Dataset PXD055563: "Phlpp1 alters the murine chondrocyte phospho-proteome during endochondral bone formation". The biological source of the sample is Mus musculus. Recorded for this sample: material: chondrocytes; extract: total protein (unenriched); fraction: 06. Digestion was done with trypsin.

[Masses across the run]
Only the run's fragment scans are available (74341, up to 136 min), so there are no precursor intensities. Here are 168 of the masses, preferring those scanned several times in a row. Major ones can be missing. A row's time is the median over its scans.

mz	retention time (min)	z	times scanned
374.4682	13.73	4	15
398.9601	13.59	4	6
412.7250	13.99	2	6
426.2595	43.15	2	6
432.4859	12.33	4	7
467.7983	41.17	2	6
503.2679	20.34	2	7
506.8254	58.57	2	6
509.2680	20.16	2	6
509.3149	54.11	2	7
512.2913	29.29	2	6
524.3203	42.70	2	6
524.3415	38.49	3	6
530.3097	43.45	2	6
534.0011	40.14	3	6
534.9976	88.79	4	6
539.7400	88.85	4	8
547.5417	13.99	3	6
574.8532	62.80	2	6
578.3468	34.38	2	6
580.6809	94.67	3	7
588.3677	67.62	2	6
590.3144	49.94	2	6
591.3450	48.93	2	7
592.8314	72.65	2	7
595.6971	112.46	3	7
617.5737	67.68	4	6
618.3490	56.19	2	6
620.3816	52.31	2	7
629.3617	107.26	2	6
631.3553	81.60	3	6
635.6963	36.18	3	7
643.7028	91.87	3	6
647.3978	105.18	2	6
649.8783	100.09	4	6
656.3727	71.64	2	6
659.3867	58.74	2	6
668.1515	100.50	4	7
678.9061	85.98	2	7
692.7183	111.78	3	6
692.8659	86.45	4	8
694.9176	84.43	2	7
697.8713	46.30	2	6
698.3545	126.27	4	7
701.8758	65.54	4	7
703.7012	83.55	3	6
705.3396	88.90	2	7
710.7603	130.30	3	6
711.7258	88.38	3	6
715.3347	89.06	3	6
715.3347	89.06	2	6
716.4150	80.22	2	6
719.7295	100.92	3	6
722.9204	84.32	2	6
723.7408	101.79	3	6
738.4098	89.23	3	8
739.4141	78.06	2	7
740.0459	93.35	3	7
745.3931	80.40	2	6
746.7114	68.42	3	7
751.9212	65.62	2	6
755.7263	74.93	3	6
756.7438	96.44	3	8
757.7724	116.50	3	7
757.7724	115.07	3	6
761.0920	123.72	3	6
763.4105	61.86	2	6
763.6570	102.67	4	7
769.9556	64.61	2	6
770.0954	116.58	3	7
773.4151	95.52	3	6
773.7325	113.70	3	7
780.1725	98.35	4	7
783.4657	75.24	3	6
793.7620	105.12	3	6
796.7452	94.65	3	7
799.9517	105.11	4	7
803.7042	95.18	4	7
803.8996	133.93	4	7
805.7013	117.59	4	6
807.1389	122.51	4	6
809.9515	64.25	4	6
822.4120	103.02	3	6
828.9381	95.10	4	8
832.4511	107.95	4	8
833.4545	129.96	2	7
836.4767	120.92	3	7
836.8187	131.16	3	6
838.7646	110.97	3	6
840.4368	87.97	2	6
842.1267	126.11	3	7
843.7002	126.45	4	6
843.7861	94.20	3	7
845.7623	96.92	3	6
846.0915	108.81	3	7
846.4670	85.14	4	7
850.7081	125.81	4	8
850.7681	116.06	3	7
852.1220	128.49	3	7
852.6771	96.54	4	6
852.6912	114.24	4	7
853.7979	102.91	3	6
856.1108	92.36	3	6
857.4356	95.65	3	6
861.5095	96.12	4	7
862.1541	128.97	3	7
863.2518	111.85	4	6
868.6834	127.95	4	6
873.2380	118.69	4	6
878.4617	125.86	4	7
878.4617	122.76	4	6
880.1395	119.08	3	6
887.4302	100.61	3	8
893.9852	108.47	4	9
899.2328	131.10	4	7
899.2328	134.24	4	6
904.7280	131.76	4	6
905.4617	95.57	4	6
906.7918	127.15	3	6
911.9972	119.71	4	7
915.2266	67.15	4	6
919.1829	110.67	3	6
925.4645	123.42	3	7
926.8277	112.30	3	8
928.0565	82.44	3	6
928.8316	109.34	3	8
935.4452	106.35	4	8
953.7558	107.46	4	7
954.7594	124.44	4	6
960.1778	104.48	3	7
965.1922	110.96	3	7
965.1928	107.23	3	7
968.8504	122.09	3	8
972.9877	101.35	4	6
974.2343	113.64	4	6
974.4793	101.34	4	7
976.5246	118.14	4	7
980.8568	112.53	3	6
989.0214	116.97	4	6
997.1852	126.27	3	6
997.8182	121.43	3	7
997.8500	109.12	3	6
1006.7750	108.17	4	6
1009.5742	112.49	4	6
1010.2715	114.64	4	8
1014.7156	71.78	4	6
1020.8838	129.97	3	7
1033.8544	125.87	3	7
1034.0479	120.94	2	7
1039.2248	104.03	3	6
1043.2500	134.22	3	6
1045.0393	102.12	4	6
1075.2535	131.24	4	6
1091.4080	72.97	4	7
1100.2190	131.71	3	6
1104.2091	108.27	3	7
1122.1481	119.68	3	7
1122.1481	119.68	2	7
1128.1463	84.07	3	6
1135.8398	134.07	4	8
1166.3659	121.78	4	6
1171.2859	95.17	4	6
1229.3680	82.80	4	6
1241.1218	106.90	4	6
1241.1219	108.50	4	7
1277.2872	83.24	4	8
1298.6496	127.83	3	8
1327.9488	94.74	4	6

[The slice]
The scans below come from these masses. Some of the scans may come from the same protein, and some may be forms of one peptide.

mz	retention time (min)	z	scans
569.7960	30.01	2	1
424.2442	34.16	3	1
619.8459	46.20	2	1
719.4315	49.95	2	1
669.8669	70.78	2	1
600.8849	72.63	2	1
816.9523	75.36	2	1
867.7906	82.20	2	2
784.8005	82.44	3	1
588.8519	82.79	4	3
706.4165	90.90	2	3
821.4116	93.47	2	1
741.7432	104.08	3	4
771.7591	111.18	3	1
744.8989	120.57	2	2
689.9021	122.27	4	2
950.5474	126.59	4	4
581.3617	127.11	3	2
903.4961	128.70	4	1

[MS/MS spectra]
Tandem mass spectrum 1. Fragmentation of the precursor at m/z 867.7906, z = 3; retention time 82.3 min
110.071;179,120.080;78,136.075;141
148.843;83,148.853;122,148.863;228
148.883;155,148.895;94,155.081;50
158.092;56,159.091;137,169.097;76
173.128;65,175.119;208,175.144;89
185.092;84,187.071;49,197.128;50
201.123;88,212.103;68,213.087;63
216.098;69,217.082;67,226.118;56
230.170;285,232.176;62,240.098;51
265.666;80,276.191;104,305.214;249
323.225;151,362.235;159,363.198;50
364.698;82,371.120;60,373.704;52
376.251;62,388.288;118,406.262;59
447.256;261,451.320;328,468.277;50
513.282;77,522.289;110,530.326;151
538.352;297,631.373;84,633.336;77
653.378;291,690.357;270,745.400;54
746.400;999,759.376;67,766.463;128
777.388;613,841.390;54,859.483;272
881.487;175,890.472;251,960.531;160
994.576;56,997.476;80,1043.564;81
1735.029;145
Peak annotations:
* 451.320 = y1
* 538.352 = y2
* 653.378 = y3
* 766.463 = y4
* 881.487 = y5
* 994.576 = y6
* 362.235 = b1
* 530.326 = b3
* 631.373 = b4
* 746.400 = b5
* 859.483 = b6
* 960.531 = b7
* 1043.564 = b8-H2O
* 305.214 = cleaved tag
Best candidate: [+304.2071]-GPATDITTASQGDSLDLDSK[+304.2071] as its M+1 isotope [99%]

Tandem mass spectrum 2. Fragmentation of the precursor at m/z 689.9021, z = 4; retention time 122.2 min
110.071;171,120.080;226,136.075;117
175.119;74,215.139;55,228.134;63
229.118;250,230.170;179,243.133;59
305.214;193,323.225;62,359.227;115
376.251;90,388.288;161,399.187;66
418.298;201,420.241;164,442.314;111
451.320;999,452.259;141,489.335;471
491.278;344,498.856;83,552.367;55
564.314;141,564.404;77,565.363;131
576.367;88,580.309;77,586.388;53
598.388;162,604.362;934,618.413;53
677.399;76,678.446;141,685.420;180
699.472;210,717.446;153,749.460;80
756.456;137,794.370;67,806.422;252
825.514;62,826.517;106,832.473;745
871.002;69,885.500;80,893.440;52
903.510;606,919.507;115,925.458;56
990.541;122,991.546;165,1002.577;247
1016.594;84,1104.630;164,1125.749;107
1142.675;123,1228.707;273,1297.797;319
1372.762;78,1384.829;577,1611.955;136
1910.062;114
Peak annotations:
* 451.320 = y1
* 442.314 = y2²⁺
* 498.856 = y3²⁺
* 1125.749 = y4
* 1297.797 = y6
* 1384.829 = y7
* 749.460 = y8²⁺
* 1611.955 = y9
* 871.002 = y10²⁺
* 420.241 = b1
* 491.278 = b2
* 604.362 = b3
* 717.446 = b4
* 832.473 = b5
* 903.510 = b6
* 1016.594 = b7
* 1372.762 = b10
* 885.500 = b6-H2O
* 576.367 = a3
* 215.139 = internal LE-CO
* 228.134 = internal NL
* 229.118 = internal LD
* 243.133 = internal LE
* 305.214 = cleaved tag
Best candidate: [+304.2071]-DAILDALENLSGDELK[+304.2071]K[+304.2071] [99%]
Further peaks fit a co-eluting peptide: [+304.2071]-DALSDLALHFLNK[+304.2071]/3 at m/z 689.07, with y2 565.363, y3 678.446, b5 806.422, y4 825.514, b6 919.507, b7 990.541

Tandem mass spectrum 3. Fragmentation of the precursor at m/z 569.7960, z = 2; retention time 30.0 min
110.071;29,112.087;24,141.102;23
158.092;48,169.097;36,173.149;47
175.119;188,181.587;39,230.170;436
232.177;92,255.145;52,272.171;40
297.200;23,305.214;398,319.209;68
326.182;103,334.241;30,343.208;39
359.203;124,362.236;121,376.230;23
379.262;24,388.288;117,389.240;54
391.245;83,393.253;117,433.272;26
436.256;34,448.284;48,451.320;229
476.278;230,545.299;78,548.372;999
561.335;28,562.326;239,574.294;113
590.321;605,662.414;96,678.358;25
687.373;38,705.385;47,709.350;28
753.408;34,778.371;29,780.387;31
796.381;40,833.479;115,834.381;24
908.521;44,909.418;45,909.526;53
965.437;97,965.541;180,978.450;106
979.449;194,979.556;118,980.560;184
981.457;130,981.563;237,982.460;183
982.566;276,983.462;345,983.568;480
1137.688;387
Peak annotations:
* 175.119 = y1
* 343.208 = y3
* 436.256 = b1
* 709.350 = b4
* 796.381 = b5
* 158.092 = y1-NH3
* 326.182 = y3-NH3
* 778.371 = b5-H2O
* 112.087 = imm R-NH3
* 305.214 = cleaved tag
Best candidate: [+304.2071]-MASDSPAR [45%]

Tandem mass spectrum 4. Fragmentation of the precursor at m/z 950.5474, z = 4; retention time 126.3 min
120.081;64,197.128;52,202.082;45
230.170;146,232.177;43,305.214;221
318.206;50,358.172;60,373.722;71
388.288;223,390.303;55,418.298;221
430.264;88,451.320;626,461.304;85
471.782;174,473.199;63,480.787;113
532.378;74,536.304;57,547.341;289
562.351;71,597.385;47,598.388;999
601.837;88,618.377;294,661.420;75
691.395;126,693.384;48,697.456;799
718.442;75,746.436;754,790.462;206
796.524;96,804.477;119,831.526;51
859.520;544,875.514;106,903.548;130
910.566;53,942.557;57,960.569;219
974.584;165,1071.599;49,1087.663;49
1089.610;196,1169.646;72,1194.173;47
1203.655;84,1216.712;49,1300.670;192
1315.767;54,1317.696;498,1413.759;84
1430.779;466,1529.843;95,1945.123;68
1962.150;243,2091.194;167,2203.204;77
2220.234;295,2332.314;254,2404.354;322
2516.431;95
Peak annotations:
* 451.320 = y1
* 598.388 = y2
* 697.456 = y3
* 796.524 = y4
* 910.566 = y5
* 1169.646 = y8
* 418.298 = b1
* 547.341 = b2
* 618.377 = b3
* 746.436 = b4
* 859.520 = b5
* 960.569 = b6
* 1089.610 = b7
* 1203.655 = b8
* 1317.696 = b9
* 1430.779 = b10
* 1529.843 = b11
* 1962.150 = b12
* 2091.194 = b13
* 2220.234 = b14
* 2404.354 = b16
* 1315.767 = b18²⁺
* 942.557 = b6-H2O
* 1071.599 = b7-H2O
* 1300.670 = b9-NH3
* 1413.759 = b10-NH3
* 1945.123 = b12-NH3
* 2203.204 = b14-NH3
* 1194.173 = b16-NH3²⁺
* 390.303 = a1
* 718.442 = a4
* 831.526 = a5
* 202.082 = internal SN
* 358.172 = internal GSNV
* 532.378 = internal VK[+304.2071]
* 562.351 = internal K[+304.2071]E
* 661.420 = internal VK[+304.2071]E
* 691.395 = internal K[+304.2071]EE
* 790.462 = internal VK[+304.2071]EE
* 804.477 = internal K[+304.2071]EEL
* 120.081 = imm F
* 305.214 = cleaved tag
Best candidate: [+304.2071]-LEAQLTENNIVK[+304.2071]EELALLDGSNVVFK[+304.2071] [99%]

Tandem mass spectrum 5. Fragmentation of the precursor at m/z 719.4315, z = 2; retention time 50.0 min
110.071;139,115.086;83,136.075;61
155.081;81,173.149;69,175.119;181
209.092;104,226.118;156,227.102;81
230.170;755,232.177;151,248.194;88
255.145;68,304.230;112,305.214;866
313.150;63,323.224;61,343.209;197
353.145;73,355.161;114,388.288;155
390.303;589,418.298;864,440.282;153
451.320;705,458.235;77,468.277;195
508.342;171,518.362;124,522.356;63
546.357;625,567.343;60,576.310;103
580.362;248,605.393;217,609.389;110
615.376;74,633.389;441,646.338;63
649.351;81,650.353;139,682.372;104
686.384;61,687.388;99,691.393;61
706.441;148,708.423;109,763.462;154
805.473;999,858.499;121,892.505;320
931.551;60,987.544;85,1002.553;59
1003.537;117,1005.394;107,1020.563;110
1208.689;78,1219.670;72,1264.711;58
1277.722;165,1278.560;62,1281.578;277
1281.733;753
Peak annotations:
* 451.320 = y1
* 580.362 = y2
* 708.423 = y3
* 805.473 = y4
* 892.505 = y5
* 1020.563 = y6
* 418.298 = b1
* 546.357 = b2
* 633.389 = b3
* 858.499 = b5
* 987.544 = b6
* 691.393 = y3-NH3
* 1002.553 = y6-H2O
* 1003.537 = y6-NH3
* 615.376 = b3-H2O
* 390.303 = a1
* 518.362 = a2
* 605.393 = a3
* 226.118 = internal PQ
* 313.150 = internal QSP
* 355.161 = internal PQE
* 305.214 = cleaved tag
Best candidate: [+304.2071]-IQSPQEK[+304.2071] [99%]

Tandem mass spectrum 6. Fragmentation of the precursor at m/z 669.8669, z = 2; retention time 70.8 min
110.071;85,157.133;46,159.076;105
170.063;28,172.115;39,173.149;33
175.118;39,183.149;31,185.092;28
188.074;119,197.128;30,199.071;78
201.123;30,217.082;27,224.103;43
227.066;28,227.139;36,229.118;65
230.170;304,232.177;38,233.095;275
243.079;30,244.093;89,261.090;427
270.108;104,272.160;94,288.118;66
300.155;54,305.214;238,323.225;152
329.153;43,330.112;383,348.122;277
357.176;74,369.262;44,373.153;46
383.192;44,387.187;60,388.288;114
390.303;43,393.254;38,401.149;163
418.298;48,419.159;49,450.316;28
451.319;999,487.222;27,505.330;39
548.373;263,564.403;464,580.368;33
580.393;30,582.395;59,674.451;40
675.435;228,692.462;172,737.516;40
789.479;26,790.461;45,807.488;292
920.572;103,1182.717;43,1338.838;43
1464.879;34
Peak annotations:
* 451.319 = y1
* 564.403 = y2
* 692.462 = y3
* 807.488 = y4
* 920.572 = y5
* 261.090 = b2
* 348.122 = b3
* 419.159 = b4
* 674.451 = y3-H2O
* 675.435 = y3-NH3
* 789.479 = y4-H2O
* 790.461 = y4-NH3
* 243.079 = b2-H2O
* 330.112 = b3-H2O
* 401.149 = b4-H2O
* 233.095 = a2
* 159.076 = internal SA
* 199.071 = internal ES-H2O
* 201.123 = internal LD-CO
* 217.082 = internal ES
* 229.118 = internal LD
* 244.093 = internal DQ
* 270.108 = internal ESA-H2O
* 272.160 = internal SAL
* 288.118 = internal ESA
* 300.155 = internal ALD
* 357.176 = internal LDQ
* 387.187 = internal SALD
* 305.214 = cleaved tag
Best candidate: MESALDQLK[+304.2071] [99%]

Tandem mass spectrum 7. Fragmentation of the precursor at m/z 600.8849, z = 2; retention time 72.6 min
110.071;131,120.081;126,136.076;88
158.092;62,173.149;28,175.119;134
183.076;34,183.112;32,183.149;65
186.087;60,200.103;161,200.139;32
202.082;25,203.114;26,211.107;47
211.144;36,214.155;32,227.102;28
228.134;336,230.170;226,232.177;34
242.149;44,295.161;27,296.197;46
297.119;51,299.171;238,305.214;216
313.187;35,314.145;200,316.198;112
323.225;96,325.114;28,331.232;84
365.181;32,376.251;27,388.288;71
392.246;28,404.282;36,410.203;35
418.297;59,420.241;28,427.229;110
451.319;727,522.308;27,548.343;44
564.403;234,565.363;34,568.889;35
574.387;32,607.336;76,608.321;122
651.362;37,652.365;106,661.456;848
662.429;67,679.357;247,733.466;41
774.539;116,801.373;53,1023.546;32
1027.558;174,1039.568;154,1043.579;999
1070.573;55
Peak annotations:
* 451.319 = y1
* 564.403 = y2
* 661.456 = y3
* 774.539 = y4
* 228.134 = b2
* 299.171 = b3
* 427.229 = b4
* 211.107 = b2-NH3
* 410.203 = b4-NH3
* 522.308 = b5-H2O
* 200.139 = a2
* 313.187 = internal AQL
* 314.145 = internal NAQ
* 305.214 = cleaved tag
Best candidate: INAQLPLK[+304.2071] [99%]

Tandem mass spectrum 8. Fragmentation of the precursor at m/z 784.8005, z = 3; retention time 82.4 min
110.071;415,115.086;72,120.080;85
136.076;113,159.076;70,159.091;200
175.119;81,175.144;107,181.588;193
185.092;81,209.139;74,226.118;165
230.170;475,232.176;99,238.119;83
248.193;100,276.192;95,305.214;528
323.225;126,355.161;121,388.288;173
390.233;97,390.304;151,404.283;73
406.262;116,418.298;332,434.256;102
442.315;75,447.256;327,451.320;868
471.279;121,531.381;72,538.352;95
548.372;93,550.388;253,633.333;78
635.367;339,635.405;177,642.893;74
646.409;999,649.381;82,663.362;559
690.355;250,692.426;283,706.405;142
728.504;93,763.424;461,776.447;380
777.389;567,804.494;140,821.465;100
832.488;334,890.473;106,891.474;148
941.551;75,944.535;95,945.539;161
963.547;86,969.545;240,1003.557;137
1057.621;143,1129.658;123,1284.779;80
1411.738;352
Peak annotations:
* 451.320 = y1
* 442.315 = y2²⁺
* 1284.779 = y6
* 642.893 = y6²⁺
* 692.426 = y7²⁺
* 418.298 = b1
* 531.381 = b2
* 646.409 = b3
* 832.488 = b4
* 969.545 = b5
* 390.304 = a1
* 804.494 = a4
* 941.551 = a5
* 649.381 = internal TDK[+304.2071]
* 763.424 = internal NTDK[+304.2071]
* 110.071 = imm H
* 159.091 = imm W
* 305.214 = cleaved tag
Best candidate: [+304.2071]-ILDWHVANTDK[+304.2071]K[+304.2071] [99%]

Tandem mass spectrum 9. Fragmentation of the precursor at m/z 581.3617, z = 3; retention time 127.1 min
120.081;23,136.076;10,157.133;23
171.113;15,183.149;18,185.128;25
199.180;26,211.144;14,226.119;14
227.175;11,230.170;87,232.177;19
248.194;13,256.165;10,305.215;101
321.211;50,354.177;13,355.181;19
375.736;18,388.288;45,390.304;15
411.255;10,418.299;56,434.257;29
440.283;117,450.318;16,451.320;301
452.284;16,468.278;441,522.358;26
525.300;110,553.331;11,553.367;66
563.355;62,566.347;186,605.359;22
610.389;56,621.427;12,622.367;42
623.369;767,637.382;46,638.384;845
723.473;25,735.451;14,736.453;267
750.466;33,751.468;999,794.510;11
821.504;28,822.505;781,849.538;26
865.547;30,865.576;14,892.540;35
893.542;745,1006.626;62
Peak annotations:
* 451.320 = y1
* 566.347 = y2
* 623.369 = y3
* 736.453 = y4
* 849.538 = y5
* 468.278 = b1
* 525.300 = b2
* 638.384 = b3
* 751.468 = b4
* 822.505 = b5
* 893.542 = b6
* 1006.626 = b7
* 605.359 = y3-H2O
* 440.283 = a1
* 610.389 = a3
* 723.473 = a4
* 794.510 = a5
* 865.547 = a6
* 157.133 = internal LA-CO
* 171.113 = internal GL
* 185.128 = internal LA
* 199.180 = internal LL-CO
* 227.175 = internal LL
* 256.165 = internal LAA
* 136.076 = imm Y
* 305.215 = cleaved tag
Best candidate: [+304.2071]-YGLLAAILGDK[+304.2071] [99%]

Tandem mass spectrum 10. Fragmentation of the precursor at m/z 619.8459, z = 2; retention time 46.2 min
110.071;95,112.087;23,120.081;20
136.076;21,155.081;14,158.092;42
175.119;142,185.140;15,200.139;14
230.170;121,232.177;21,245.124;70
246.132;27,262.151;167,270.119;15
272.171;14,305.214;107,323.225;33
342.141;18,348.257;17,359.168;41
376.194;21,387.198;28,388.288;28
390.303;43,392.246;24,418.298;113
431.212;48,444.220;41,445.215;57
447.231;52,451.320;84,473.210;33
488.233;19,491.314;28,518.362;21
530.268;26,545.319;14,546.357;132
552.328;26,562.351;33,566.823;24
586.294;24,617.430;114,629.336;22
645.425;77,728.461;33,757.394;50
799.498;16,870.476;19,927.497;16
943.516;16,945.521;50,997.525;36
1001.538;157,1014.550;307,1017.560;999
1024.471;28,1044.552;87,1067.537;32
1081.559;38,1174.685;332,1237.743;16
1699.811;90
Peak annotations:
* 175.119 = y1
* 262.151 = y2
* 376.194 = y3
* 447.231 = y4
* 418.298 = b1
* 546.357 = b2
* 645.425 = b3
* 158.092 = y1-NH3
* 245.124 = y2-NH3
* 359.168 = y3-NH3
* 530.268 = y5-CH4SO
* 629.336 = y6-CH4SO
* 757.394 = y7-CH4SO
* 728.461 = b4-CH4SO
* 799.498 = b5-CH4SO
* 390.303 = a1
* 518.362 = a2
* 617.430 = a3
* 112.087 = imm R-NH3
* 305.214 = cleaved tag
Best candidate: [+304.2071]-LQVM[+15.9949]ANSR [99%]

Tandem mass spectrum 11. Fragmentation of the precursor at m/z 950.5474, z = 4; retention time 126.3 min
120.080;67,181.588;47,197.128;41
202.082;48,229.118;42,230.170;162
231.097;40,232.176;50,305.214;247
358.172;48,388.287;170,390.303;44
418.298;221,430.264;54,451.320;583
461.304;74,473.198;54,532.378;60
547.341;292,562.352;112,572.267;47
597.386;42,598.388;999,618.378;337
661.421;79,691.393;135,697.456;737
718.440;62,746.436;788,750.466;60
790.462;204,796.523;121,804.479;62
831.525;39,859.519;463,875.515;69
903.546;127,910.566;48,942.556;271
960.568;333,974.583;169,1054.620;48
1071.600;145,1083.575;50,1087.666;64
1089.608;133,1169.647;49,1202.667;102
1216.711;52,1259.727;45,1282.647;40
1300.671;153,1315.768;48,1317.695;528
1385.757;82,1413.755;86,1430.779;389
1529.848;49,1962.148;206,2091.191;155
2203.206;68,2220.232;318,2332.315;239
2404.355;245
The same precursor as scan 4 and at about the same time. The peaks in common include scan 4's b16, b18²⁺, y1, y2, y3, y4, y5 and y8.
Peak annotations:
* 451.320 = y1
* 598.388 = y2
* 697.456 = y3
* 796.523 = y4
* 910.566 = y5
* 1054.620 = y7
* 1169.647 = y8
* 418.298 = b1
* 547.341 = b2
* 618.378 = b3
* 746.436 = b4
* 859.519 = b5
* 960.568 = b6
* 1089.608 = b7
* 1317.695 = b9
* 1430.779 = b10
* 1529.848 = b11
* 1962.148 = b12
* 2091.191 = b13
* 2220.232 = b14
* 2404.355 = b16
* 1315.768 = b18²⁺
* 942.556 = b6-H2O
* 1071.600 = b7-H2O
* 1300.671 = b9-NH3
* 1413.755 = b10-NH3
* 2203.206 = b14-NH3
* 390.303 = a1
* 718.440 = a4
* 831.525 = a5
* 202.082 = internal SN
* 229.118 = internal LD
* 231.097 = internal TE
* 358.172 = internal GSNV
* 532.378 = internal VK[+304.2071]
* 562.352 = internal K[+304.2071]E
* 661.421 = internal VK[+304.2071]E
* 691.393 = internal K[+304.2071]EE
* 790.462 = internal VK[+304.2071]EE
* 804.479 = internal K[+304.2071]EEL
* 120.080 = imm F
* 305.214 = cleaved tag
Best candidate: [+304.2071]-LEAQLTENNIVK[+304.2071]EELALLDGSNVVFK[+304.2071] [99%]

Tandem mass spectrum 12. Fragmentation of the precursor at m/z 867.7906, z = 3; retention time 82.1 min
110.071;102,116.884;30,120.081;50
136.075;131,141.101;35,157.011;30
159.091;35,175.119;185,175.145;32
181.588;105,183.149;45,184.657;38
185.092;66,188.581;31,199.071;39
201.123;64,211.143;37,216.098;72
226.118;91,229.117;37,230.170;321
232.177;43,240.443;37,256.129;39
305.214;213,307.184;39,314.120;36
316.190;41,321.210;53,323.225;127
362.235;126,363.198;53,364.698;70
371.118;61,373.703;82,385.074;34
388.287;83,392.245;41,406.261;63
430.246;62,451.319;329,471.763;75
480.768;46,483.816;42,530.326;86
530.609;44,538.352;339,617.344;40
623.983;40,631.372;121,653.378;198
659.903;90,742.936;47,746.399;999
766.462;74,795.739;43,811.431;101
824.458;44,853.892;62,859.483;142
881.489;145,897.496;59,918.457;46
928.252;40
Peak annotations:
* 451.319 = y1
* 538.352 = y2
* 653.378 = y3
* 766.462 = y4
* 881.489 = y5
* 362.235 = b1
* 530.326 = b3
* 631.372 = b4
* 746.399 = b5
* 859.483 = b6
* 201.123 = internal SL
* 216.098 = internal SQ
* 229.117 = internal DI
* 305.214 = cleaved tag
Best candidate: [+304.2071]-GPATDITTASQGDSLDLDSK[+304.2071] as its M+1 isotope [99%]

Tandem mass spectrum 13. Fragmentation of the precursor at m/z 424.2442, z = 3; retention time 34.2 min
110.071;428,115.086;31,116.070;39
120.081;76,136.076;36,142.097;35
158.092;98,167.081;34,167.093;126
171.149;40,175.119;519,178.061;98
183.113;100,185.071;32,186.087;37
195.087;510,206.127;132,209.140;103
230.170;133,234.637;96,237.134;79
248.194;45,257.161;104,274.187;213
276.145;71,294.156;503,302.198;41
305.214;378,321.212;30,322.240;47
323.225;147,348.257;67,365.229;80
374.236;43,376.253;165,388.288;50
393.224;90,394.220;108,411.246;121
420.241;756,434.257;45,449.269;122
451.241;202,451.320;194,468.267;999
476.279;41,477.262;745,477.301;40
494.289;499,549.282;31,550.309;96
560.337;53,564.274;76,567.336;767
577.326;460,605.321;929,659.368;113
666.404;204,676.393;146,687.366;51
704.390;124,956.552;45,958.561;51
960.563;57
Peak annotations: no ion series assigned
Best candidate: unknown

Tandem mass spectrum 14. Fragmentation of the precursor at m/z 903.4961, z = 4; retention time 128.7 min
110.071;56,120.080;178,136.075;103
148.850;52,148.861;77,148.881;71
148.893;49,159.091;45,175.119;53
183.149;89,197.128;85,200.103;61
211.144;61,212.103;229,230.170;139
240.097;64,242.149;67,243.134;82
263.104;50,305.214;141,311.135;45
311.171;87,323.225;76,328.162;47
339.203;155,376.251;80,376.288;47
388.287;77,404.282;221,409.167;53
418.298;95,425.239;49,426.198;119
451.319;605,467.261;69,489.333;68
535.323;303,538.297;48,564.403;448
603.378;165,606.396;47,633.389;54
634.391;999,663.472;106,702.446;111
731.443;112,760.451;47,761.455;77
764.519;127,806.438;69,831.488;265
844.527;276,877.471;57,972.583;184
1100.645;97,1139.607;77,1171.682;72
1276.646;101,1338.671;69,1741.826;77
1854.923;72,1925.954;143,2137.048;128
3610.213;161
Peak annotations:
* 451.319 = y1
* 564.403 = y2
* 663.472 = y3
* 764.519 = y4
* 404.282 = b1
* 535.323 = b2
* 634.391 = b3
* 731.443 = b4
* 844.527 = b5
* 972.583 = b6
* 1100.645 = b7
* 1171.682 = b8
* 376.288 = a1
* 606.396 = a3
* 183.149 = internal PL-CO
* 197.128 = internal VP
* 200.103 = internal QA
* 211.144 = internal PL
* 212.103 = internal PN
* 242.149 = internal LQ
* 263.104 = internal DF
* 311.171 = internal VPN
* 328.162 = internal QQA
* 339.203 = internal PLQ
* 426.198 = internal PNVD
* 467.261 = internal PLQQ
* 538.297 = internal PLQQA
* 120.080 = imm F
* 305.214 = cleaved tag
Best candidate: [+304.2071]-VMVPLQQAQVPNVDFEGLFGNMQTVIK[+304.2071] [90%]

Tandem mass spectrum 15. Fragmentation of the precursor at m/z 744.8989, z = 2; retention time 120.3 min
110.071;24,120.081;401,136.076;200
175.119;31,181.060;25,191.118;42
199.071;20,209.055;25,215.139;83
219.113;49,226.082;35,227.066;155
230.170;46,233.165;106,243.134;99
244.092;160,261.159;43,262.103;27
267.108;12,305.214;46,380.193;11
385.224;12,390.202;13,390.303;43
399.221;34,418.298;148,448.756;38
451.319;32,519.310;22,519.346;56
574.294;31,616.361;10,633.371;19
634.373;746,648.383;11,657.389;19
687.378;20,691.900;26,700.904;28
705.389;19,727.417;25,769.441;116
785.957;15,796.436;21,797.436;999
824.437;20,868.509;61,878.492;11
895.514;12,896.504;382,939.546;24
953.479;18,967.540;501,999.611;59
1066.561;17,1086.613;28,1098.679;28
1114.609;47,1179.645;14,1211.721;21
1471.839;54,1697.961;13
Peak annotations:
* 262.103 = y2
* 418.298 = b1
* 519.346 = b2
* 634.373 = b3
* 797.436 = b4
* 896.504 = b5
* 967.540 = b6
* 1114.609 = b7
* 244.092 = y2-H2O
* 616.361 = b3-H2O
* 878.492 = b5-H2O
* 390.303 = a1
* 769.441 = a4
* 868.509 = a5
* 939.546 = a6
* 1086.613 = a7
* 191.118 = internal AF-CO
* 215.139 = internal LE-CO
* 219.113 = internal AF
* 233.165 = internal FL-CO
* 243.134 = internal LE
* 261.159 = internal FL
* 390.202 = internal FLE
* 120.081 = imm F
* 136.076 = imm Y
* 305.214 = cleaved tag
Best candidate: [+304.2071]-LTDYVAFLEN [99%]
Further peaks fit a co-eluting peptide: [+304.2071]-K[+304.2071]FDVNTSAVQVLIEHIGNLDR/4 at m/z 744.92, with y1 175.119, y5 574.294, y6 687.378, y7 824.437, y8 953.479, b3 999.611, y9 1066.561, b4 1098.679, y10 1179.645, b8 1471.839

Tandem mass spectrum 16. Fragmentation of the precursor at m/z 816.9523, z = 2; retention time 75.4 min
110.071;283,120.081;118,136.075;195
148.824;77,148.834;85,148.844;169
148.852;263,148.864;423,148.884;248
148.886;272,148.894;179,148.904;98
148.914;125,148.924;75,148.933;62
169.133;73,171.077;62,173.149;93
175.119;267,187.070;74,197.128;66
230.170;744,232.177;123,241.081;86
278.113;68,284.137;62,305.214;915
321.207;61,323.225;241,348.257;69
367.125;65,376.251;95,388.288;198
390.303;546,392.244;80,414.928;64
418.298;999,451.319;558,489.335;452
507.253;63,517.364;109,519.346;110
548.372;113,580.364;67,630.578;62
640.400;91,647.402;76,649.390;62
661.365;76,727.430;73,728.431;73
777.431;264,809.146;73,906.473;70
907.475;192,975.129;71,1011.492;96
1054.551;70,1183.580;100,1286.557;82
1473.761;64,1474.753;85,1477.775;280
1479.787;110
Peak annotations:
* 451.319 = y1
* 580.364 = y2
* 727.430 = y3
* 418.298 = b1
* 519.346 = b2
* 777.431 = b4
* 906.473 = b5
* 390.303 = a1
* 120.081 = imm F
* 305.214 = cleaved tag
Best candidate: [+304.2071]-ITEEEFEK[+304.2071] [98%]

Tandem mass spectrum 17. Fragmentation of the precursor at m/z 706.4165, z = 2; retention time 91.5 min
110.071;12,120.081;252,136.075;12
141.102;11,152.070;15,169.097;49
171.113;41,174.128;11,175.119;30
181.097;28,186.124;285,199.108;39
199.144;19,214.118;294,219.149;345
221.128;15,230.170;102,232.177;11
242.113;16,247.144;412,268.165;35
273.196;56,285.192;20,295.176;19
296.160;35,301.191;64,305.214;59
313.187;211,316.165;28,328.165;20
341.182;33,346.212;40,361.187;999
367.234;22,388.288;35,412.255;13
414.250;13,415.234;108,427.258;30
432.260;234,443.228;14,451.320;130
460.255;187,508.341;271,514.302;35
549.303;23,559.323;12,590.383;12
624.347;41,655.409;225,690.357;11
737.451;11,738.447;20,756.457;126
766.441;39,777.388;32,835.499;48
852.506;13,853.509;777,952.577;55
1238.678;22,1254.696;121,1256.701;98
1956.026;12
Peak annotations: no ion series assigned
Best candidate: no reliable match

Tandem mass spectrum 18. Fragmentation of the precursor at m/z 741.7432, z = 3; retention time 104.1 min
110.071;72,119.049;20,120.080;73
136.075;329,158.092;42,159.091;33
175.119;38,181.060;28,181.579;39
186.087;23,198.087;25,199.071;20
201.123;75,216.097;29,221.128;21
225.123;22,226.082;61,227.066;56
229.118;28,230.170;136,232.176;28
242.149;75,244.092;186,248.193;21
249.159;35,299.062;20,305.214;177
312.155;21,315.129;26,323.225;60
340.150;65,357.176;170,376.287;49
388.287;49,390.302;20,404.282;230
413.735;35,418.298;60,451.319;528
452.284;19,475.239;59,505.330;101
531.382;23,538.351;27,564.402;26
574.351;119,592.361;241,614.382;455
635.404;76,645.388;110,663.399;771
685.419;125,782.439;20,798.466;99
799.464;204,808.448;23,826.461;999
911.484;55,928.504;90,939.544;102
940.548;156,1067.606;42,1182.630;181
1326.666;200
Peak annotations:
* 451.319 = y1
* 614.382 = y2
* 685.419 = y3
* 799.464 = y4
* 928.504 = y5
* 404.282 = b1
* 505.330 = b2
* 592.361 = b3
* 663.399 = b4
* 826.461 = b5
* 939.544 = b6
* 1067.606 = b7
* 1182.630 = b8
* 782.439 = y4-NH3
* 911.484 = y5-NH3
* 574.351 = b3-H2O
* 645.388 = b4-H2O
* 808.448 = b5-H2O
* 376.287 = a1
* 635.404 = a4
* 798.466 = a5
* 158.092 = internal NA-CO
* 186.087 = internal NA
* 201.123 = internal DI-CO
* 216.097 = internal QD-CO
* 229.118 = internal DI
* 242.149 = internal LQ
* 244.092 = internal QD
* 315.129 = internal ENA
* 357.176 = internal LQD
* 136.075 = imm Y
* 305.214 = cleaved tag
Best candidate: [+304.2071]-VTSAYLQDIENAYK[+304.2071] [99%]

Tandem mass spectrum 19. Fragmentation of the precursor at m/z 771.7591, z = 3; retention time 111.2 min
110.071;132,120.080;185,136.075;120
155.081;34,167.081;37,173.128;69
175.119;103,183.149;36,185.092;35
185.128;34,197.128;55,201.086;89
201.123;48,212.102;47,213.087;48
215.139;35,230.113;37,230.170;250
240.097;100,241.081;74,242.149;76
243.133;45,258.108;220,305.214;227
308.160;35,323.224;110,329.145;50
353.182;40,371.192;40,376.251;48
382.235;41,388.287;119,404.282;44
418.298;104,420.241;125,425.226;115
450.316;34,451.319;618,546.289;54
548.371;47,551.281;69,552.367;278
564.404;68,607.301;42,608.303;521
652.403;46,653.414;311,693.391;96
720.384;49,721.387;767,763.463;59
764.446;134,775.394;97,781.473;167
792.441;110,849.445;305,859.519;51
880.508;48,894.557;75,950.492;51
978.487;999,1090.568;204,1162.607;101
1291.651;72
Peak annotations:
* 451.319 = y1
* 552.367 = y2
* 653.414 = y3
* 781.473 = y4
* 894.557 = y5
* 420.241 = b1
* 551.281 = b2
* 608.303 = b3
* 721.387 = b4
* 849.445 = b5
* 978.487 = b6
* 1162.607 = b8
* 1291.651 = b9
* 763.463 = y4-H2O
* 764.446 = y4-NH3
* 382.235 = y4-H2O²⁺
* 693.391 = a4
* 950.492 = a6
* 185.128 = internal LA
* 201.086 = internal AE
* 212.102 = internal QT-H2O
* 215.139 = internal EL-CO
* 230.113 = internal QT
* 240.097 = internal QE-H2O
* 242.149 = internal LQ
* 243.133 = internal EL
* 258.108 = internal QE
* 329.145 = internal AEQ
* 353.182 = internal LQE-H2O
* 371.192 = internal LQE
* 305.214 = cleaved tag
Best candidate: [+304.2071]-DMGLQELAEQLQTTK[+304.2071] [99%]

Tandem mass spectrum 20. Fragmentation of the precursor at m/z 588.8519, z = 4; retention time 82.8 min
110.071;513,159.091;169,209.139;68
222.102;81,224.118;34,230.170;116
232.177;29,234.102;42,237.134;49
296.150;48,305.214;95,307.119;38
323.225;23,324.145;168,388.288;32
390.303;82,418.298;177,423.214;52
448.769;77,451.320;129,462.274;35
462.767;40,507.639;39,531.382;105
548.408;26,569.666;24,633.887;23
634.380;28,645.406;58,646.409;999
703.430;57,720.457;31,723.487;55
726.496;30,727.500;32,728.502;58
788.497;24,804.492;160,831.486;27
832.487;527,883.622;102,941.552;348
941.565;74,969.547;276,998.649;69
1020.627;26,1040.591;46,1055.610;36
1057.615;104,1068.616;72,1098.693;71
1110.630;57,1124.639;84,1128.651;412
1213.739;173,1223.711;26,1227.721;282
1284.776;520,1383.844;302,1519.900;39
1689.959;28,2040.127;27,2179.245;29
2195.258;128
The same neutral mass as scan 8, at another charge and at about the same time. The peaks in common include scan 8's b1, b2, b3, b4, b5, y1 and y6.
Peak annotations:
* 451.320 = y1
* 883.622 = y2
* 998.649 = y3
* 1213.739 = y5
* 1284.776 = y6
* 1383.844 = y7
* 507.639 = y8³⁺
* 569.666 = y9³⁺
* 418.298 = b1
* 531.382 = b2
* 646.409 = b3
* 832.487 = b4
* 969.547 = b5
* 1068.616 = b6
* 633.887 = y6-H2O²⁺
* 634.380 = y6-NH3²⁺
* 1689.959 = y9-NH3
* 390.303 = a1
* 804.492 = a4
* 941.552 = a5
* 209.139 = internal HV-CO
* 237.134 = internal HV
* 296.150 = internal WH-CO
* 324.145 = internal WH
* 423.214 = internal WHV
* 110.071 = imm H
* 159.091 = imm W
* 305.214 = cleaved tag
Best candidate: [+304.2071]-ILDWHVANTDK[+304.2071]K[+304.2071] [99%]

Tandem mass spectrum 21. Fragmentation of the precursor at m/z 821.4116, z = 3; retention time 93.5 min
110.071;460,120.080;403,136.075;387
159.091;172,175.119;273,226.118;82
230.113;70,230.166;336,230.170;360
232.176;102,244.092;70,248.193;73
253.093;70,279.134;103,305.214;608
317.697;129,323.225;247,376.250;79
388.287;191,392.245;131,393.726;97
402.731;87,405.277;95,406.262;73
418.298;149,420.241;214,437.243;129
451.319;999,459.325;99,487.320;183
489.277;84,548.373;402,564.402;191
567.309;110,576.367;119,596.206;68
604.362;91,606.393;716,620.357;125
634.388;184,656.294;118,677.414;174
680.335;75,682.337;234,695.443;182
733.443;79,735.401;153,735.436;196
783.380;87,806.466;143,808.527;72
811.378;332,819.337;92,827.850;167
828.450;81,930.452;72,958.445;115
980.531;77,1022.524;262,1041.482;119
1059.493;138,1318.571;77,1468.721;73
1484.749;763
Peak annotations:
* 451.319 = y1
* 564.402 = y2
* 695.443 = y3
* 808.527 = y4
* 420.241 = b1
* 567.309 = b2
* 682.337 = b3
* 811.378 = b4
* 958.445 = b5
* 1059.493 = b6
* 656.294 = b8²⁺
* 827.850 = b11²⁺
* 1041.482 = b6-H2O
* 819.337 = b11-NH3²⁺
* 392.245 = a1
* 783.380 = a4
* 930.452 = a5
* 110.071 = imm H
* 120.080 = imm F
* 305.214 = cleaved tag
Best candidate: [+304.2071]-DFDEFTHDNNDIMLK[+304.2071] [99%]

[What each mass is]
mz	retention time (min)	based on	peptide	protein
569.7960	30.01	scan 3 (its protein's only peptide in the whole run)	[+304.2071]-MASDSPAR (only a guess)	Tnik, if the peptide is right (rests on one peptide)
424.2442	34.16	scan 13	unassigned	-
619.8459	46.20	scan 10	[+304.2071]-LQVM[+15.9949]ANSR	Kars1
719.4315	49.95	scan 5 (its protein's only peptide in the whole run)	[+304.2071]-IQSPQEK[+304.2071]	Gga2 (rests on one peptide)
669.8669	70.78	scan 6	MESALDQLK[+304.2071]	Taldo1
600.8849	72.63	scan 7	INAQLPLK[+304.2071]	Dcakd
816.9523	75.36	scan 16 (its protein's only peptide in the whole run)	[+304.2071]-ITEEEFEK[+304.2071]	Ddx55 (rests on one peptide)
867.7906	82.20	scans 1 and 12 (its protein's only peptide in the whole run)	[+304.2071]-GPATDITTASQGDSLDLDSK[+304.2071] as its M+1 isotope	Dnmbp (rests on one peptide)
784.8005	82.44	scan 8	[+304.2071]-ILDWHVANTDK[+304.2071]K[+304.2071]	Taldo1
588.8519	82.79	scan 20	[+304.2071]-ILDWHVANTDK[+304.2071]K[+304.2071]	Taldo1
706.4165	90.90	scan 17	unassigned	-
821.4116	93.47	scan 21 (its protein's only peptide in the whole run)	[+304.2071]-DFDEFTHDNNDIMLK[+304.2071]	RIKEN cDNA 2700097O09 gene (Q6PGK3) (rests on one peptide)
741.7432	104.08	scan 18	[+304.2071]-VTSAYLQDIENAYK[+304.2071]	Ndufa10
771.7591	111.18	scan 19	[+304.2071]-DMGLQELAEQLQTTK[+304.2071]	Pycard
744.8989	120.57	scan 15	[+304.2071]-LTDYVAFLEN	Cops8
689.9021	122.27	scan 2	[+304.2071]-DAILDALENLSGDELK[+304.2071]K[+304.2071]	Pycard
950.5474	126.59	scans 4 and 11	[+304.2071]-LEAQLTENNIVK[+304.2071]EELALLDGSNVVFK[+304.2071]	Pfdn6
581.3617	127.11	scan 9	[+304.2071]-YGLLAAILGDK[+304.2071]	Ndufa10
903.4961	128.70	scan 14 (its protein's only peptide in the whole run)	[+304.2071]-VMVPLQQAQVPNVDFEGLFGNMQTVIK[+304.2071]	Dnmbp (rests on one peptide)

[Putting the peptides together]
- Scans 1, 12 and 14: 2 peptides of Dynamin-binding protein (Dnmbp, Q6TXD4). These scans cover residues 531-550 and 809-835 of its 1580 residues.
- Scans 2 and 19: 2 peptides of Apoptosis-associated speck-like protein containing a CARD (Pycard, Q9EPB4). These scans cover residues 6-22 and 75-89 of its 193 residues.
- Scans 6, 8 and 20: 2 peptides of Transaldolase (Taldo1, Q93092). These scans cover residues 11-19 and 193-204 of its 337 residues.
- Scans 9 and 18: 2 peptides of NADH dehydrogenase [ubiquinone] 1 alpha subcomplex subunit 10, mitochondrial (Ndufa10, Q99LC3). These scans cover residues 38-48 and 229-242 of its 355 residues.